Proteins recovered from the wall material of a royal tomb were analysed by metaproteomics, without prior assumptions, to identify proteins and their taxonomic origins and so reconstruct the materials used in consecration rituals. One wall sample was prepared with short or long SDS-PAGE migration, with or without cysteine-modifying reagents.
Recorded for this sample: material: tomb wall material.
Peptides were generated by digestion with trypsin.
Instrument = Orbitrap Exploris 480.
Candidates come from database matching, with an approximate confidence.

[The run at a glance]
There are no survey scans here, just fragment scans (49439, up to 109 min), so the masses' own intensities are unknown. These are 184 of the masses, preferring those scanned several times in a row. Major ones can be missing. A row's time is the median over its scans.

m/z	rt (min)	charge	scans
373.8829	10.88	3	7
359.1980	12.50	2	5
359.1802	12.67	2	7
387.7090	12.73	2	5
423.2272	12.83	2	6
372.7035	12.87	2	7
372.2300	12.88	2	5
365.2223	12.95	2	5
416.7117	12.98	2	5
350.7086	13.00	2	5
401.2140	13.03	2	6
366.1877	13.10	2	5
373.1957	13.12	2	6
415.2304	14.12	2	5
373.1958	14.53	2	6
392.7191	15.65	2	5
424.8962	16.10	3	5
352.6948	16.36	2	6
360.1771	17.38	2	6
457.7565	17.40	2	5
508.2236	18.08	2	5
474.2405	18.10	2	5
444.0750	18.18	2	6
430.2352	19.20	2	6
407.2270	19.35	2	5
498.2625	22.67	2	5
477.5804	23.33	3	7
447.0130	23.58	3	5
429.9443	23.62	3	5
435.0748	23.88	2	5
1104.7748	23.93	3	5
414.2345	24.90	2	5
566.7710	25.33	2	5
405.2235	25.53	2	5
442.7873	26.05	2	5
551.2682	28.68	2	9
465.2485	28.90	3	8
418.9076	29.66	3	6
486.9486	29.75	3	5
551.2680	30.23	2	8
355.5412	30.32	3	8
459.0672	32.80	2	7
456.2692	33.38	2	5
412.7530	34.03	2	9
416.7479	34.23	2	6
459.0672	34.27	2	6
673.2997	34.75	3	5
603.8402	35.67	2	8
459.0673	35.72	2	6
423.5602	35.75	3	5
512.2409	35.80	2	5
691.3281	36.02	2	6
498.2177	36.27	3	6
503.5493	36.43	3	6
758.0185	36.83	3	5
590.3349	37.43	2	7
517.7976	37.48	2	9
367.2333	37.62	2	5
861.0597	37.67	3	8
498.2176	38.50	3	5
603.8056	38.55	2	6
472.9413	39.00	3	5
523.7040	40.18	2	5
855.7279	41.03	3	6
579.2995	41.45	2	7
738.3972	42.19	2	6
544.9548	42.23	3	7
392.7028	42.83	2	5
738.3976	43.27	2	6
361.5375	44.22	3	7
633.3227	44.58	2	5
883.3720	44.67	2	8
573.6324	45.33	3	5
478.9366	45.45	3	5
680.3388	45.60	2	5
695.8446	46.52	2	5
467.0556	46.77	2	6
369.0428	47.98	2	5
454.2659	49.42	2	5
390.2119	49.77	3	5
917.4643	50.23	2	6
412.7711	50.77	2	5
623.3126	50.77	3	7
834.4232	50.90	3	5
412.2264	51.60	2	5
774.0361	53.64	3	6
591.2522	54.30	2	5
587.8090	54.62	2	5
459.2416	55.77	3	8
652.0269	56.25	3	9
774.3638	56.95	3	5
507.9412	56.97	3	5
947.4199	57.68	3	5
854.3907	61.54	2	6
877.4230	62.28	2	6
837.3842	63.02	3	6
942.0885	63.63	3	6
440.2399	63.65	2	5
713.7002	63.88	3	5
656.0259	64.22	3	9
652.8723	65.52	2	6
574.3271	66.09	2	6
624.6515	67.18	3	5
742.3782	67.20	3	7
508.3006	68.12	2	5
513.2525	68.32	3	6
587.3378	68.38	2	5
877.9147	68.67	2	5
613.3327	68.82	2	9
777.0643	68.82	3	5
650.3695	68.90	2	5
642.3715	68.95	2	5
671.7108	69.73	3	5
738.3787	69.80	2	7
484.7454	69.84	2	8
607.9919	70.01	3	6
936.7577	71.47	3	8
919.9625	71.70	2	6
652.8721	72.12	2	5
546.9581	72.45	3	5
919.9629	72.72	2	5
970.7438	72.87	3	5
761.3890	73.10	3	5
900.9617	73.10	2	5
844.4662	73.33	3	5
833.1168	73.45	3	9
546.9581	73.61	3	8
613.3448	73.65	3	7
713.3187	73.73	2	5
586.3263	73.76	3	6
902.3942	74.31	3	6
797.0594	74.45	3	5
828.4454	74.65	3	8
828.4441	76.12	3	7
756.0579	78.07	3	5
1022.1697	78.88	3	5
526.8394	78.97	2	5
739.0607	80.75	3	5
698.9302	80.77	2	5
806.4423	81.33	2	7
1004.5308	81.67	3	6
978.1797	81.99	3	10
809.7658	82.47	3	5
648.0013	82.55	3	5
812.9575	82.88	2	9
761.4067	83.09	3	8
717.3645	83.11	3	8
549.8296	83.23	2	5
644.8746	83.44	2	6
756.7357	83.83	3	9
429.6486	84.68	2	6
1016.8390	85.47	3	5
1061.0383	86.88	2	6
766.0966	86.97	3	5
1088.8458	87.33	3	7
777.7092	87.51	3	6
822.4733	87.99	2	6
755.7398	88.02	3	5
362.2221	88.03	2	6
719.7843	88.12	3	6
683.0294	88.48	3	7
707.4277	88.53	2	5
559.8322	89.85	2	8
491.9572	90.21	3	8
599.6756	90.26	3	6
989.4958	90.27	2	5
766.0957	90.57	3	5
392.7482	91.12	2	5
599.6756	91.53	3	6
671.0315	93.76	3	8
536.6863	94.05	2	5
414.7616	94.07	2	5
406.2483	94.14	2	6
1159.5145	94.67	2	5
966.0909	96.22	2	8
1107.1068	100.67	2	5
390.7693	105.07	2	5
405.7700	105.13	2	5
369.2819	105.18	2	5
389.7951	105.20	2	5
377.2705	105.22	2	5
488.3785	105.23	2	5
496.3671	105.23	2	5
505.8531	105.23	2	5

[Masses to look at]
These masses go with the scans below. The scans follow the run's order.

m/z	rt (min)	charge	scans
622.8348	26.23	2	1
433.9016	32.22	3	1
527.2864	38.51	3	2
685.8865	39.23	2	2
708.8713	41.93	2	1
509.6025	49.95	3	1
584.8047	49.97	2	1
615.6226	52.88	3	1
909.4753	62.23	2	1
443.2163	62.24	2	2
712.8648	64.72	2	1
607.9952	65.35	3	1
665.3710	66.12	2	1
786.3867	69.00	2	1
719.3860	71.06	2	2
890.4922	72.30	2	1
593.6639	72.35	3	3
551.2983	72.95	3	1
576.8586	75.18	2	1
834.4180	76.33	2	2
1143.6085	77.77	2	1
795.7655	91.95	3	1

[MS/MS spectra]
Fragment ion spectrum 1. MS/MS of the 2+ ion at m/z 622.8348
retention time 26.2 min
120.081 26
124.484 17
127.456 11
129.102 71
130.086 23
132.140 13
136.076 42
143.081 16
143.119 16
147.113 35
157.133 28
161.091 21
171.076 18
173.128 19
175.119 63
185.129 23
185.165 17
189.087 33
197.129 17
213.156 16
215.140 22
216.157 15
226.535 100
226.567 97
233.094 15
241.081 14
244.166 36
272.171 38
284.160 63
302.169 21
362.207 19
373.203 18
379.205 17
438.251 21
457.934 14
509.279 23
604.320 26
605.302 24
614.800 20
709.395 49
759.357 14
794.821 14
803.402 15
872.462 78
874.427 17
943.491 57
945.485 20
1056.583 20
Assignments: 147.113 [y1], 244.166 [y2], 438.251 [y4], 509.279 [y5], 709.395 [y7], 872.462 [y8], 943.491 [y9], 1056.583 [y10], 189.087 [b2], 302.169 [b3], 373.203 [b4], 129.102 [y1-H2O], 130.086 [y1-NH3], 171.076 [b2-H2O], 284.160 [b3-H2O], 605.302 [b6-H2O], 161.091 [a2], 157.133 [int(LA-CO)], 185.129 [int(LA)], 197.129 [int(TL-H2O)], 215.140 [int(TL)], 379.205 [int(IAGH)], 136.076 [immonium Y]
Interpretation: STLAYSIAGHPK
Estimated confidence: 50%
Other possibilities: STLAYSLAGHPK - 50%

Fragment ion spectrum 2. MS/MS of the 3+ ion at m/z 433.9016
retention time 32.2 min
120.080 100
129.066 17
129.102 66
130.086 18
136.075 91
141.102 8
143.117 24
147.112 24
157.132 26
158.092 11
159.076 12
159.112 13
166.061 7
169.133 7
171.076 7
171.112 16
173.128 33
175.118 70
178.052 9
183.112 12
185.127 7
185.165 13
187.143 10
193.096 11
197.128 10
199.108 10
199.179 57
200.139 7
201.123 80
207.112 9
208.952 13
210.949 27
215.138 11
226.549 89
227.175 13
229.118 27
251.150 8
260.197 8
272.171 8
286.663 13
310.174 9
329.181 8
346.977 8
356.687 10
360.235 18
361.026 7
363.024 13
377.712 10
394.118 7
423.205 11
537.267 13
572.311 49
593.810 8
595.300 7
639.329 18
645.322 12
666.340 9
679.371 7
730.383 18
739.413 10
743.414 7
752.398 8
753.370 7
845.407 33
Assignments: 175.118 [y1], 360.235 [y3], 572.311 [y5], 286.663 [y5 2+], 730.383 [y7], 845.407 [y8], 423.205 [y8 2+], 537.267 [y10 2+], 593.810 [y11 2+], 227.175 [b2], 158.092 [y1-NH3], 356.687 [y7-H2O 2+], 199.179 [a2]
Interpretation: LIDLDGTPDKGR
Estimated confidence: 99%

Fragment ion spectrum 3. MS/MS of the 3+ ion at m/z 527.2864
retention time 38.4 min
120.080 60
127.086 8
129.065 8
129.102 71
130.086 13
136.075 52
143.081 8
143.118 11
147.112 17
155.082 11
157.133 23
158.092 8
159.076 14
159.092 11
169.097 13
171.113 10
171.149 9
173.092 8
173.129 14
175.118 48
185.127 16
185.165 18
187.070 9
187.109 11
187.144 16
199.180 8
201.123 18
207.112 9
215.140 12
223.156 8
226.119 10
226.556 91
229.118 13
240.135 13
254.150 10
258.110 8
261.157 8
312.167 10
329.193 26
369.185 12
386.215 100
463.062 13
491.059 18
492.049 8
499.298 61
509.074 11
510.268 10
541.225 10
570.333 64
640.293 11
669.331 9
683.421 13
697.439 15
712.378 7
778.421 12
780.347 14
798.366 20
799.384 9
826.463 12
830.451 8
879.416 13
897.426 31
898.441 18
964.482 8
Assignments: 175.118 [y1], 329.193 [y3], 386.215 [y4], 499.298 [y5], 570.333 [y6], 683.421 [y7], 669.331 [b6], 798.366 [b7], 897.426 [b8], 158.092 [y1-NH3], 312.167 [y3-NH3], 369.185 [y4-NH3], 240.135 [b2-H2O], 169.097 [b3-H2O 2+], 780.347 [b7-H2O], 879.416 [b8-H2O], 541.225 [int(PQEGE)], 640.293 [int(PQEGEV)]
Interpretation: EKPQEGEVLAIGPGR
Estimated confidence: 50%
Other possibilities: EKPQEGEVLALGPGR - 50%

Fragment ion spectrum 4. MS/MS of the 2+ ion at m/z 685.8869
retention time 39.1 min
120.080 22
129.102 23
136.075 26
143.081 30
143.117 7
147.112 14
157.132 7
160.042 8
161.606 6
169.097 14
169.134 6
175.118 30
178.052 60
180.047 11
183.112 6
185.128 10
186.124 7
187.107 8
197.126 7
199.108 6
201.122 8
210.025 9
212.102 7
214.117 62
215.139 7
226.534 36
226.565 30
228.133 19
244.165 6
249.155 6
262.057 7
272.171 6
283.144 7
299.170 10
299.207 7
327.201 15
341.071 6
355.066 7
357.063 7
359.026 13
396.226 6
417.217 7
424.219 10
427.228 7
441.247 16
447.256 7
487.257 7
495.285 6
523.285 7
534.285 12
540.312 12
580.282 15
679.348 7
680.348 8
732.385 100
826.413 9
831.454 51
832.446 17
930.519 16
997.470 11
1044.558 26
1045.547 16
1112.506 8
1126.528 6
Assignments: 147.112 [y1], 447.256 [y5], 534.285 [y6], 732.385 [y8], 831.454 [y9], 930.519 [y10], 1044.558 [y11], 143.081 [b2], 214.117 [b3], 327.201 [b4], 441.247 [b5], 540.312 [b6], 129.102 [y1-H2O], 201.122 [y2-NH3], 424.219 [b5-NH3], 523.285 [b6-NH3], 186.124 [a3], 299.207 [a4], 157.132 [int(AI-CO)], 169.134 [int(VP-CO)], 185.128 [int(AI)], 197.126 [int(VP)], 199.108 [int(PT)], 228.133 [int(IN)], 299.170 [int(AIN)]
Interpretation: AAAINVVPTSTGAAK
Estimated confidence: 99%

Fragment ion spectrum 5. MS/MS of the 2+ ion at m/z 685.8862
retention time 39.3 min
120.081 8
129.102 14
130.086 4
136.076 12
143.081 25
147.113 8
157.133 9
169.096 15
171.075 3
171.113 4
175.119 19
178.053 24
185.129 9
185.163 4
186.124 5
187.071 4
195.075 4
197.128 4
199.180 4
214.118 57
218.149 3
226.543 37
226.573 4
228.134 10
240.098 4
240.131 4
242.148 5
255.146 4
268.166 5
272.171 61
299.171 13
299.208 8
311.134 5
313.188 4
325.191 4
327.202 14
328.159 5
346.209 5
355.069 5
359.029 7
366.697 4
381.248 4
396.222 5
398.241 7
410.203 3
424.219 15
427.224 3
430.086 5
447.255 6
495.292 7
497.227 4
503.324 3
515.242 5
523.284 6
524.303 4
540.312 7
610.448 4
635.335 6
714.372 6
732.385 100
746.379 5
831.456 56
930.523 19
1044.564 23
The same precursor as scan 4 and at about the same time. The peaks in common include that scan's b4, b6, y1, y5, y8, y9, y10 and y11.
Assignments: 147.113 [y1], 218.149 [y2], 346.209 [y4], 447.255 [y5], 635.335 [y7], 732.385 [y8], 366.697 [y8 2+], 831.456 [y9], 930.523 [y10], 1044.564 [y11], 143.081 [b2], 214.118 [b3], 327.202 [b4], 540.312 [b6], 129.102 [y1-H2O], 130.086 [y1-NH3], 714.372 [y8-H2O], 424.219 [b5-NH3], 523.284 [b6-NH3], 186.124 [a3], 299.208 [a4], 157.133 [int(AI-CO)], 185.129 [int(AI)], 197.128 [int(VP)], 228.134 [int(IN)], 299.171 [int(AIN)], 313.188 [int(NVV)], 398.241 [int(AINV)], 515.242 [int(PTSTGA)]
Interpretation: AAAINVVPTSTGAAK
Estimated confidence: 99%

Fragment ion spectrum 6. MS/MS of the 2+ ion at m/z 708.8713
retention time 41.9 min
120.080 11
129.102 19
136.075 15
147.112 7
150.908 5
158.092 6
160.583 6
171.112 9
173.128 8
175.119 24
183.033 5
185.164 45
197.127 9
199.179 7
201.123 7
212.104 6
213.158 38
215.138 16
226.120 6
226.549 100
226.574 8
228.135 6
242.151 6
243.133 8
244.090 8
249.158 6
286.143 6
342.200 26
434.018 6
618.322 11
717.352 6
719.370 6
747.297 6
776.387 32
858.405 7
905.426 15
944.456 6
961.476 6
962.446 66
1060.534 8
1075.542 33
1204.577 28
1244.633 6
Assignments: 175.119 [y1], 618.322 [y5], 719.370 [y6], 776.387 [y7], 905.426 [y8], 962.446 [y9], 1075.542 [y10], 1204.577 [y11], 213.158 [b2], 342.200 [b3], 158.092 [y1-NH3], 944.456 [y9-H2O], 185.164 [a2], 171.112 [int(IG)], 215.138 [int(LE-CO)], 228.135 [int(VQ)], 243.133 [int(LE)], 244.090 [int(GEG)]
Interpretation: VLEIGEGTSEVQR
Estimated confidence: 99%

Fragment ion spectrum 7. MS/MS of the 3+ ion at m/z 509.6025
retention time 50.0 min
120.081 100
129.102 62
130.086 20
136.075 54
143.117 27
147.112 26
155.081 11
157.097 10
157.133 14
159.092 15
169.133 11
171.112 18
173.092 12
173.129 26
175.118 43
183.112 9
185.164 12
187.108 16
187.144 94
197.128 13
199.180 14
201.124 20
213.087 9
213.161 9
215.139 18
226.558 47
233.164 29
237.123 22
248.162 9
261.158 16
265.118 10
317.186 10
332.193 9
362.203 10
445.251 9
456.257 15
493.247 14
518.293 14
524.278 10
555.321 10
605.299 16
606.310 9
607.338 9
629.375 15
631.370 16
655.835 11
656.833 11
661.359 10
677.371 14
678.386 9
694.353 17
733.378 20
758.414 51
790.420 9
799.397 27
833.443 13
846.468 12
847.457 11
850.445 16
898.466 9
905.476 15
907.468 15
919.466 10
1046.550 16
Assignments: 175.118 [y1], 605.299 [y5], 733.378 [y6], 846.468 [y7], 1046.550 [y9], 655.835 [y11 2+], 215.139 [b2], 237.123 [y4-NH3 2+], 197.128 [b2-H2O], 187.144 [a2], 136.075 [immonium Y]
Interpretation: TITYAELKDEVSR picked at isotope +2
Estimated confidence: 99%

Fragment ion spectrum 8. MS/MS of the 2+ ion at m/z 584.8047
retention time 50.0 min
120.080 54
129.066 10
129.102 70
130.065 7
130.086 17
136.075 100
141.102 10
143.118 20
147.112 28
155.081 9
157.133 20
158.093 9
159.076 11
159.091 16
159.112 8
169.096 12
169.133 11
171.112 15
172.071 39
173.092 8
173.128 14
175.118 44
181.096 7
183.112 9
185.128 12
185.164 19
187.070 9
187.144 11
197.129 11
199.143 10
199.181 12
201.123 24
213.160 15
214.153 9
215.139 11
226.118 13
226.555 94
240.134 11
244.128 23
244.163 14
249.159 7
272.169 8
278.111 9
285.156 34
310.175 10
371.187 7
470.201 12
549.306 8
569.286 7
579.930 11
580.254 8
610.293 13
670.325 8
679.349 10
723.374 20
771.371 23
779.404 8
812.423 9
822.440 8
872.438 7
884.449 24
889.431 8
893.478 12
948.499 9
Assignments: 147.112 [y1], 310.175 [y2], 470.201 [y3], 670.325 [y5], 771.371 [y6], 884.449 [y7], 172.071 [b2], 285.156 [b3], 129.102 [y1-H2O], 130.086 [y1-NH3], 136.075 [immonium Y]
Interpretation: NGLLTTVC[+57.0215]YK
Estimated confidence: 99%

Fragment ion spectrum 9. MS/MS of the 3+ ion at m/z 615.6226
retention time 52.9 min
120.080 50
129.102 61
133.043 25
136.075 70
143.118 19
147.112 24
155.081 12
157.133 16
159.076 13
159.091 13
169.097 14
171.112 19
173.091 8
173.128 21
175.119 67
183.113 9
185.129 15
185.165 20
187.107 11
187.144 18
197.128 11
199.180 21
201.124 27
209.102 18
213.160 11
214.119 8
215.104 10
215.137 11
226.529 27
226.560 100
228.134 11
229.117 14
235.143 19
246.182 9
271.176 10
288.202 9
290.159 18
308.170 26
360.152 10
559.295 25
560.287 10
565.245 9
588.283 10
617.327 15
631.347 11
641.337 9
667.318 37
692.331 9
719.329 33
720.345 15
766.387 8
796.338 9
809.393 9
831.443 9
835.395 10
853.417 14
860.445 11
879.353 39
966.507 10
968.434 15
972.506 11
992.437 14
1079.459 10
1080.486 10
Assignments: 175.119 [y1], 559.295 [y5], 719.329 [y6], 879.353 [y7], 992.437 [y8], 1079.459 [y9], 209.102 [b2], 308.170 [b3], 667.318 [b6], 766.387 [b7], 853.417 [b8], 966.507 [b9], 290.159 [b3-H2O], 360.152 [int(PFD)], 120.080 [immonium F], 133.043 [immonium C(cam)]
Interpretation: HAVPFDVSLC[+57.0215]C[+57.0215]GNVNR
Estimated confidence: 99%

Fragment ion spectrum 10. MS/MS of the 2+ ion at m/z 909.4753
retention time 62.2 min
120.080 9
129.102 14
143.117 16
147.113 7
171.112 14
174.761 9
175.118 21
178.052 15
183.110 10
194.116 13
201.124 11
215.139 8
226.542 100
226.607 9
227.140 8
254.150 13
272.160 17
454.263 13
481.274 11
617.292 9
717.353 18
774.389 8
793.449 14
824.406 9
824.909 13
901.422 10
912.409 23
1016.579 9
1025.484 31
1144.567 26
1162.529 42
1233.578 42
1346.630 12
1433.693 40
Assignments: 175.118 [y1], 912.409 [y7], 1025.484 [y8], 1162.529 [y9], 1233.578 [y10], 617.292 [y10 2+], 1433.693 [y12], 717.353 [y12 2+], 824.406 [y14 2+], 171.112 [b2], 272.160 [b3], 793.449 [b8], 254.150 [b3-H2O], 454.263 [b5-H2O], 143.117 [a2], 183.110 [int(IS-H2O)], 201.124 [int(IS)], 215.139 [int(IT)], 824.909 [y14 2+ M+1]
Interpretation: GITISIAHIEYQTESR
Estimated confidence: 99%

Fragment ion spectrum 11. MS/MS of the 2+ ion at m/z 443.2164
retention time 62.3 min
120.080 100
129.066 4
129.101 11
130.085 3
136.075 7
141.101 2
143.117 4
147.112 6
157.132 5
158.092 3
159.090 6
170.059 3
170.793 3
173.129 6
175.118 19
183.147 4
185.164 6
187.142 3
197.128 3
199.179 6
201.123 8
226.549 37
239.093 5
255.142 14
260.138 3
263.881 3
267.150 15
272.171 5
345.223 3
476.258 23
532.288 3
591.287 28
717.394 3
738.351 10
Assignments: 175.118 [y1], 272.171 [y2], 476.258 [y4], 591.287 [y5], 738.351 [y6], 158.092 [y1-NH3], 255.142 [y2-NH3], 267.150 [a2], 120.080 [immonium F]
Interpretation: FFDGFPR
Estimated confidence: 90%

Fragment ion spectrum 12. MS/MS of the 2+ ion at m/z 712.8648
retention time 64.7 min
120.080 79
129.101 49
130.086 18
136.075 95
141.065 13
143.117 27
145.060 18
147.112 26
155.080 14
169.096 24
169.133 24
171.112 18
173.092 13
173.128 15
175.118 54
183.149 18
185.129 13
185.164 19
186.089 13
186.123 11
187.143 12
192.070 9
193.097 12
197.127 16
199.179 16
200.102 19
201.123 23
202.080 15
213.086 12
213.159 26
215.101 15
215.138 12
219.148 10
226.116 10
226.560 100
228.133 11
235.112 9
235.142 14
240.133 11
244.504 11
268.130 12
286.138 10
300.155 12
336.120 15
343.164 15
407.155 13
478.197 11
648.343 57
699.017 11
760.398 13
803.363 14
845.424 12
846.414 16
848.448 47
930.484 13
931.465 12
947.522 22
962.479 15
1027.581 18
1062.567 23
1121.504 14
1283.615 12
Assignments: 175.118 [y1], 648.343 [y6], 848.448 [y8], 947.522 [y9], 1062.567 [y10], 200.102 [b3], 478.197 [b5], 336.120 [int(GYD)], 407.155 [int(AGYD)], 120.080 [immonium F], 136.075 [immonium Y]
Interpretation: AAGYDVTVPFTAGR
Estimated confidence: 90%

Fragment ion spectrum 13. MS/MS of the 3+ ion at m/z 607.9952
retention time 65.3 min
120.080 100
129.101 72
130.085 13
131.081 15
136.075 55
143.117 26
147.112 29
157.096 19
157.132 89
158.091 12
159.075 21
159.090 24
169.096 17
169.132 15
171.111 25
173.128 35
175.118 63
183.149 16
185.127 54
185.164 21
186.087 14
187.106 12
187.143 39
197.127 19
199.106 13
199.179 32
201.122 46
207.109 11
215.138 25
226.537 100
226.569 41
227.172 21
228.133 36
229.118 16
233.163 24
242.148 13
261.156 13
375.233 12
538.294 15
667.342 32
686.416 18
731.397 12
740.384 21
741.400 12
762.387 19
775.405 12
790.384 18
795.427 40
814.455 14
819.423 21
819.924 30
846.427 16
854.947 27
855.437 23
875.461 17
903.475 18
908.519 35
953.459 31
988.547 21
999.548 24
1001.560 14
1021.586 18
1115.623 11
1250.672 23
Assignments: 175.118 [y1], 375.233 [y3], 538.294 [y4], 667.342 [y5], 795.427 [y6], 908.519 [y7], 1021.586 [y8], 1250.672 [y10], 740.384 [y12 2+], 819.423 [y14 2+], 854.947 [y15 2+], 185.127 [b2], 242.148 [b3], 158.091 [y1-NH3], 731.397 [y12-H2O 2+], 846.427 [y15-NH3 2+], 157.132 [a2], 136.075 [immonium Y], 819.924 [y14 2+ M+1]
Interpretation: LAGTTQNDIIKEYLSR
Estimated confidence: 99%

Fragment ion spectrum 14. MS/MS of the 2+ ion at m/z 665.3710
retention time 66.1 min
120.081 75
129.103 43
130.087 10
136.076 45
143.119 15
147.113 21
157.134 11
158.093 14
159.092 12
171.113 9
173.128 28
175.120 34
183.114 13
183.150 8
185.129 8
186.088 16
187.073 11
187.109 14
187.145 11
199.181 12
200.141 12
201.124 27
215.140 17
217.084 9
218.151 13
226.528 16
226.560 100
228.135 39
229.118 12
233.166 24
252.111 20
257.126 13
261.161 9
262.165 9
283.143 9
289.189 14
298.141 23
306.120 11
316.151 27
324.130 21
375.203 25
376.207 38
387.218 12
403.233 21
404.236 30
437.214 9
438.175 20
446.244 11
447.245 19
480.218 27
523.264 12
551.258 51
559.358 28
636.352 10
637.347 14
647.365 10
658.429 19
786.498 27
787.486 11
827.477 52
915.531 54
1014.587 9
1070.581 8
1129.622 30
Assignments: 175.120 [y1], 559.358 [y5], 658.429 [y6], 786.498 [y7], 915.531 [y8], 1014.587 [y9], 1129.622 [y10], 201.124 [b2], 316.151 [b3], 158.093 [y1-NH3], 183.114 [b2-H2O], 298.141 [b3-H2O], 173.128 [a2]
Interpretation: VTDVEQVSAILR
Estimated confidence: 99%

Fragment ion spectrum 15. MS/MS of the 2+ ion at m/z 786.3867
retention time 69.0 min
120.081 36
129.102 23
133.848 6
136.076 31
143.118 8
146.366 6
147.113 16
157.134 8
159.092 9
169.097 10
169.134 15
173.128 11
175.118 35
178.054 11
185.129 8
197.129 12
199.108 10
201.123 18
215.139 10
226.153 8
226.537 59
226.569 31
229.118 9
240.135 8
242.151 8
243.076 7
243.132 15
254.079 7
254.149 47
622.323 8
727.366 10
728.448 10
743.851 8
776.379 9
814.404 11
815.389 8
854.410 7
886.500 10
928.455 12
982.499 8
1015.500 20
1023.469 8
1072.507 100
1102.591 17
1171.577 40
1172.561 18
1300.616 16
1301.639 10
Assignments: 175.118 [y1], 727.366 [y5], 814.404 [y6], 928.455 [y7], 1015.500 [y8], 1072.507 [y9], 1171.577 [y10], 1300.616 [y11], 254.149 [b3-H2O], 197.129 [int(TL-H2O)], 201.123 [int(EV-CO)], 215.139 [int(TL)], 229.118 [int(EV)], 243.132 [int(LE)], 120.081 [immonium F], 136.076 [immonium Y]
Interpretation: GTLEVGSNSYEIFR
Estimated confidence: 99%

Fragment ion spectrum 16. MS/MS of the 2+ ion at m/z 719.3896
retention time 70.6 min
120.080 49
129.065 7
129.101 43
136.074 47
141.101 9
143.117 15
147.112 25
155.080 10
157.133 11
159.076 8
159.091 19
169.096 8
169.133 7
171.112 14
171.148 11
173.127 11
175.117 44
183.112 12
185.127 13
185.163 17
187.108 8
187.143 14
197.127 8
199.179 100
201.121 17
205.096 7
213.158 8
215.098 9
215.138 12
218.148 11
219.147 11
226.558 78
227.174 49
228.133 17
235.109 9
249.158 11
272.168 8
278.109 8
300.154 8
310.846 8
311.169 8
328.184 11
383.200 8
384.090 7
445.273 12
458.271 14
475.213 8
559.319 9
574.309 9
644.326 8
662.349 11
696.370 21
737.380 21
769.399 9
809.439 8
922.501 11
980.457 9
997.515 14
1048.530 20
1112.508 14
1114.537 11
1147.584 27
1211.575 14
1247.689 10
Assignments: 147.112 [y1], 218.148 [y2], 445.273 [y5], 574.309 [y6], 737.380 [y7], 997.515 [y9], 1112.508 [y10], 1211.575 [y11], 227.174 [b2], 129.101 [y1-H2O], 201.121 [y2-NH3], 980.457 [y9-NH3], 1048.530 [y10-CH4SO], 1147.584 [y11-CH4SO], 199.179 [a2], 228.133 [int(GGI)], 328.184 [int(IVD)], 136.074 [immonium Y]
Interpretation: LIVDLM[+15.9949]YEGGIAK
Estimated confidence: 99%

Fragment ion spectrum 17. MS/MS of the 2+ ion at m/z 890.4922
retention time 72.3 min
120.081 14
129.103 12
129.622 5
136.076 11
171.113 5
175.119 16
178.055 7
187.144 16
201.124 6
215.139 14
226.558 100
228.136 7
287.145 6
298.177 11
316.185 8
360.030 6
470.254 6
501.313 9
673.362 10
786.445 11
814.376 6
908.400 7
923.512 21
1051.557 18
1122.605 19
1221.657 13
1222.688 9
Assignments: 175.119 [y1], 501.313 [y4], 673.362 [y6], 786.445 [y7], 923.512 [y8], 1051.557 [y9], 1122.605 [y10], 1221.657 [y11], 215.139 [b2], 316.185 [b3], 298.177 [b3-H2O], 187.144 [a2], 171.113 [int(VA)], 228.136 [int(NL)]
Interpretation: TLTLEVAQHLGDNLVR picked at isotope +1
Estimated confidence: 85%
Other possibilities: TLTLEVAQHLGENVVR picked at isotope +1 - 5%

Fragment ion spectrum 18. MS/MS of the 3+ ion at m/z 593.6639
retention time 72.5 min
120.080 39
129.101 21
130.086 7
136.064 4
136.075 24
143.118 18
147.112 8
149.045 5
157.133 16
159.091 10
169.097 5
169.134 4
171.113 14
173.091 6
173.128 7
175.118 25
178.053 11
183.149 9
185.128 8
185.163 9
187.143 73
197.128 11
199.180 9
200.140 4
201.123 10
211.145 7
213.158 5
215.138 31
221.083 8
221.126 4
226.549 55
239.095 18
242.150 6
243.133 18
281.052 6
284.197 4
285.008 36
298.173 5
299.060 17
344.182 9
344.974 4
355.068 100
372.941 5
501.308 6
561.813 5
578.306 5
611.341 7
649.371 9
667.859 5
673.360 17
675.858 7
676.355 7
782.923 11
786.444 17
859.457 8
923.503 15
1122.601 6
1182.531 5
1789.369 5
Assignments: 175.118 [y1], 501.308 [y4], 673.360 [y6], 786.444 [y7], 923.503 [y8], 1122.601 [y10], 611.341 [y11 2+], 675.858 [y12 2+], 782.923 [y14 2+], 215.138 [b2], 197.128 [b2-H2O], 298.173 [b3-H2O], 187.143 [a2], 344.182 [int(TLE)], 676.355 [y12 2+ M+1]
Interpretation: TLTLEVAQHLGDNLVR
Estimated confidence: 90%

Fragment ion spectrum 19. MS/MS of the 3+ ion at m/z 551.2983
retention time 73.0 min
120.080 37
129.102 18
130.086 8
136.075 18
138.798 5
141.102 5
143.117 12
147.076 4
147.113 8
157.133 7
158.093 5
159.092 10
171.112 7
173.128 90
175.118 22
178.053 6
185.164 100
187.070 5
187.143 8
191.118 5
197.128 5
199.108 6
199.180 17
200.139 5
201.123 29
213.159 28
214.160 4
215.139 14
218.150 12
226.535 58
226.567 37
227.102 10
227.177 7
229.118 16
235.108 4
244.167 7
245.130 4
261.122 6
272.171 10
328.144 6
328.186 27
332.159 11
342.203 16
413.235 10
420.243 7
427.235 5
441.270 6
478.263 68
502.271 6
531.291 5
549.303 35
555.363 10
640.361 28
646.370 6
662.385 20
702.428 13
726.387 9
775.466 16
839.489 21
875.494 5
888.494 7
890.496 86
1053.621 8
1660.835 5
Assignments: 175.118 [y1], 272.171 [y2], 555.363 [y5], 702.428 [y6], 839.489 [y7], 420.243 [y7 2+], 1053.621 [y9], 640.361 [y11 2+], 726.387 [y13 2+], 201.123 [b2], 158.093 [y1-NH3], 173.128 [a2], 120.080 [immonium F]
Interpretation: SLGDPETIHFGLIPR
Estimated confidence: 99%

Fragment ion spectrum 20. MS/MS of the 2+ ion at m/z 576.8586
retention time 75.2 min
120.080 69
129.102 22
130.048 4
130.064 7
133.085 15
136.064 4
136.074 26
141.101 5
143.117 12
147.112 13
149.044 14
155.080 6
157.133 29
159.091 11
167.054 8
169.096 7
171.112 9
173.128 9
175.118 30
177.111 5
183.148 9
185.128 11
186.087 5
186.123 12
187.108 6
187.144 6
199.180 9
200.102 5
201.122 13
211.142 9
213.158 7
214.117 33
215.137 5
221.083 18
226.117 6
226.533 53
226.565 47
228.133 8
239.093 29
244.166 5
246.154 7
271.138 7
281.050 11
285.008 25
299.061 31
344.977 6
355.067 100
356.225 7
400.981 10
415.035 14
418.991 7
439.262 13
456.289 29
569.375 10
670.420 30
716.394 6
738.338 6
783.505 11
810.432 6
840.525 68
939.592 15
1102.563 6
Assignments: 175.118 [y1], 246.154 [y2], 456.289 [y4], 569.375 [y5], 670.420 [y6], 783.505 [y7], 840.525 [y8], 939.592 [y9], 214.117 [b3], 439.262 [y4-NH3], 186.123 [a3]
Interpretation: GGVVGLTLPLAR
Estimated confidence: 99%

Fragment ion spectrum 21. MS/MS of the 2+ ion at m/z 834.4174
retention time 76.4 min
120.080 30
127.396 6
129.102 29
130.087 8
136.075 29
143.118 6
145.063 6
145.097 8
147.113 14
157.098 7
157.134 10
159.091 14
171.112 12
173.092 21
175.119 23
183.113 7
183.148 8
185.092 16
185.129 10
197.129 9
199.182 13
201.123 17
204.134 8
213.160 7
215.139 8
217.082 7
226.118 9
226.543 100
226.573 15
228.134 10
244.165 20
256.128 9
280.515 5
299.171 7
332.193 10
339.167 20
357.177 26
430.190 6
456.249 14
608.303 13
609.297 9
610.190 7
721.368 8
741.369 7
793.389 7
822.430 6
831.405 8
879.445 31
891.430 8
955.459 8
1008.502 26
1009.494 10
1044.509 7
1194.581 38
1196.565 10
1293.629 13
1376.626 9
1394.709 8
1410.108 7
Assignments: 147.113 [y1], 204.134 [y2], 332.193 [y4], 608.303 [y6], 822.430 [y8], 879.445 [y9], 1008.502 [y10], 1194.581 [y11], 1293.629 [y12], 1394.709 [y13], 173.092 [b2], 129.102 [y1-H2O], 130.087 [y1-NH3], 256.128 [b3-H2O], 357.177 [b4-H2O], 456.249 [b5-H2O], 145.097 [a2], 120.080 [immonium F], 159.091 [immonium W]
Interpretation: TATTVWEGTLFEGAGK
Estimated confidence: 99%

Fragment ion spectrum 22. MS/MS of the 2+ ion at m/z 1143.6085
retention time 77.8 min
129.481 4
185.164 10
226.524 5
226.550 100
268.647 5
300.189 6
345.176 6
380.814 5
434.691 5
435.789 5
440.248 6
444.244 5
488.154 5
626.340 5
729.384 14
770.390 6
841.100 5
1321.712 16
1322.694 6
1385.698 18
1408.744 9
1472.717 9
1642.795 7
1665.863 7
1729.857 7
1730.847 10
Assignments: 729.384 [y7], 1385.698 [y13], 1472.717 [y14], 1729.857 [y17], 300.189 [b3], 1665.863 [y17-CH4SO], 440.248 [b5-H2O], 626.340 [b7-H2O], 185.164 [a2], 345.176 [int(VSTG)], 1730.847 [y17 M+1]
Interpretation: IVSTGVSGLSPEIM[+15.9949]GLGPVEATR
Estimated confidence: 60%

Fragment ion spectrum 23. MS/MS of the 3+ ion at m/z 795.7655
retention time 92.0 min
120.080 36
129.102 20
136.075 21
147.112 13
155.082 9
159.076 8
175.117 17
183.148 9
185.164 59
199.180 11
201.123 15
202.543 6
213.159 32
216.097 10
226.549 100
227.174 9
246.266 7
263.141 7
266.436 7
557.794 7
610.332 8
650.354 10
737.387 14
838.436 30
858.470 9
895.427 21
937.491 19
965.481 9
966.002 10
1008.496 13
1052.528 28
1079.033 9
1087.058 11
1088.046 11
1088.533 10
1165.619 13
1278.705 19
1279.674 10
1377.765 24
Assignments: 175.117 [y1], 650.354 [y6], 737.387 [y7], 838.436 [y8], 937.491 [y9], 1052.528 [y10], 1165.619 [y11], 1278.705 [y12], 1377.765 [y13], 1087.058 [y21 2+], 213.159 [b2], 895.427 [b9], 1008.496 [b10], 185.164 [a2], 159.076 [int(TG)], 199.180 [int(LL-CO)], 201.123 [int(VT)], 216.097 [int(TGG)], 227.174 [int(LL)], 120.080 [immonium F]
Interpretation: LVTGGTDNHLVLLDVTSFGLTGR
Estimated confidence: 80%
Other possibilities: LVTGGTDNHIVLLDVTSFGLTGR - 10%

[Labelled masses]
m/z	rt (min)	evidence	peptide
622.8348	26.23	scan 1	STLAYSIAGHPK (I or L uncertain)
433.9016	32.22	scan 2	LIDLDGTPDKGR
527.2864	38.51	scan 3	EKPQEGEVLAIGPGR (I or L uncertain)
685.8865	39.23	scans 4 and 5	AAAINVVPTSTGAAK
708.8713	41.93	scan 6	VLEIGEGTSEVQR
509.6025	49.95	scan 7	TITYAELKDEVSR picked at isotope +2
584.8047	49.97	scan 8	NGLLTTVC[+57.0215]YK
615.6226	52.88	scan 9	HAVPFDVSLC[+57.0215]C[+57.0215]GNVNR
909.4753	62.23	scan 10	GITISIAHIEYQTESR
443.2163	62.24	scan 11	FFDGFPR
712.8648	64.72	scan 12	AAGYDVTVPFTAGR
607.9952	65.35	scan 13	LAGTTQNDIIKEYLSR
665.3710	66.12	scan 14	VTDVEQVSAILR
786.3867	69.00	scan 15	GTLEVGSNSYEIFR
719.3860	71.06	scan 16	LIVDLM[+15.9949]YEGGIAK
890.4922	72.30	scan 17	TLTLEVAQHLGDNLVR picked at isotope +1
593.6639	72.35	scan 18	TLTLEVAQHLGDNLVR
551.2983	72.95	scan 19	SLGDPETIHFGLIPR
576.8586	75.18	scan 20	GGVVGLTLPLAR
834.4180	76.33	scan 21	TATTVWEGTLFEGAGK
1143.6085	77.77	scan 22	IVSTGVSGLSPEIM[+15.9949]GLGPVEATR (uncertain)
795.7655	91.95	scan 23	LVTGGTDNHLVLLDVTSFGLTGR (I or L uncertain)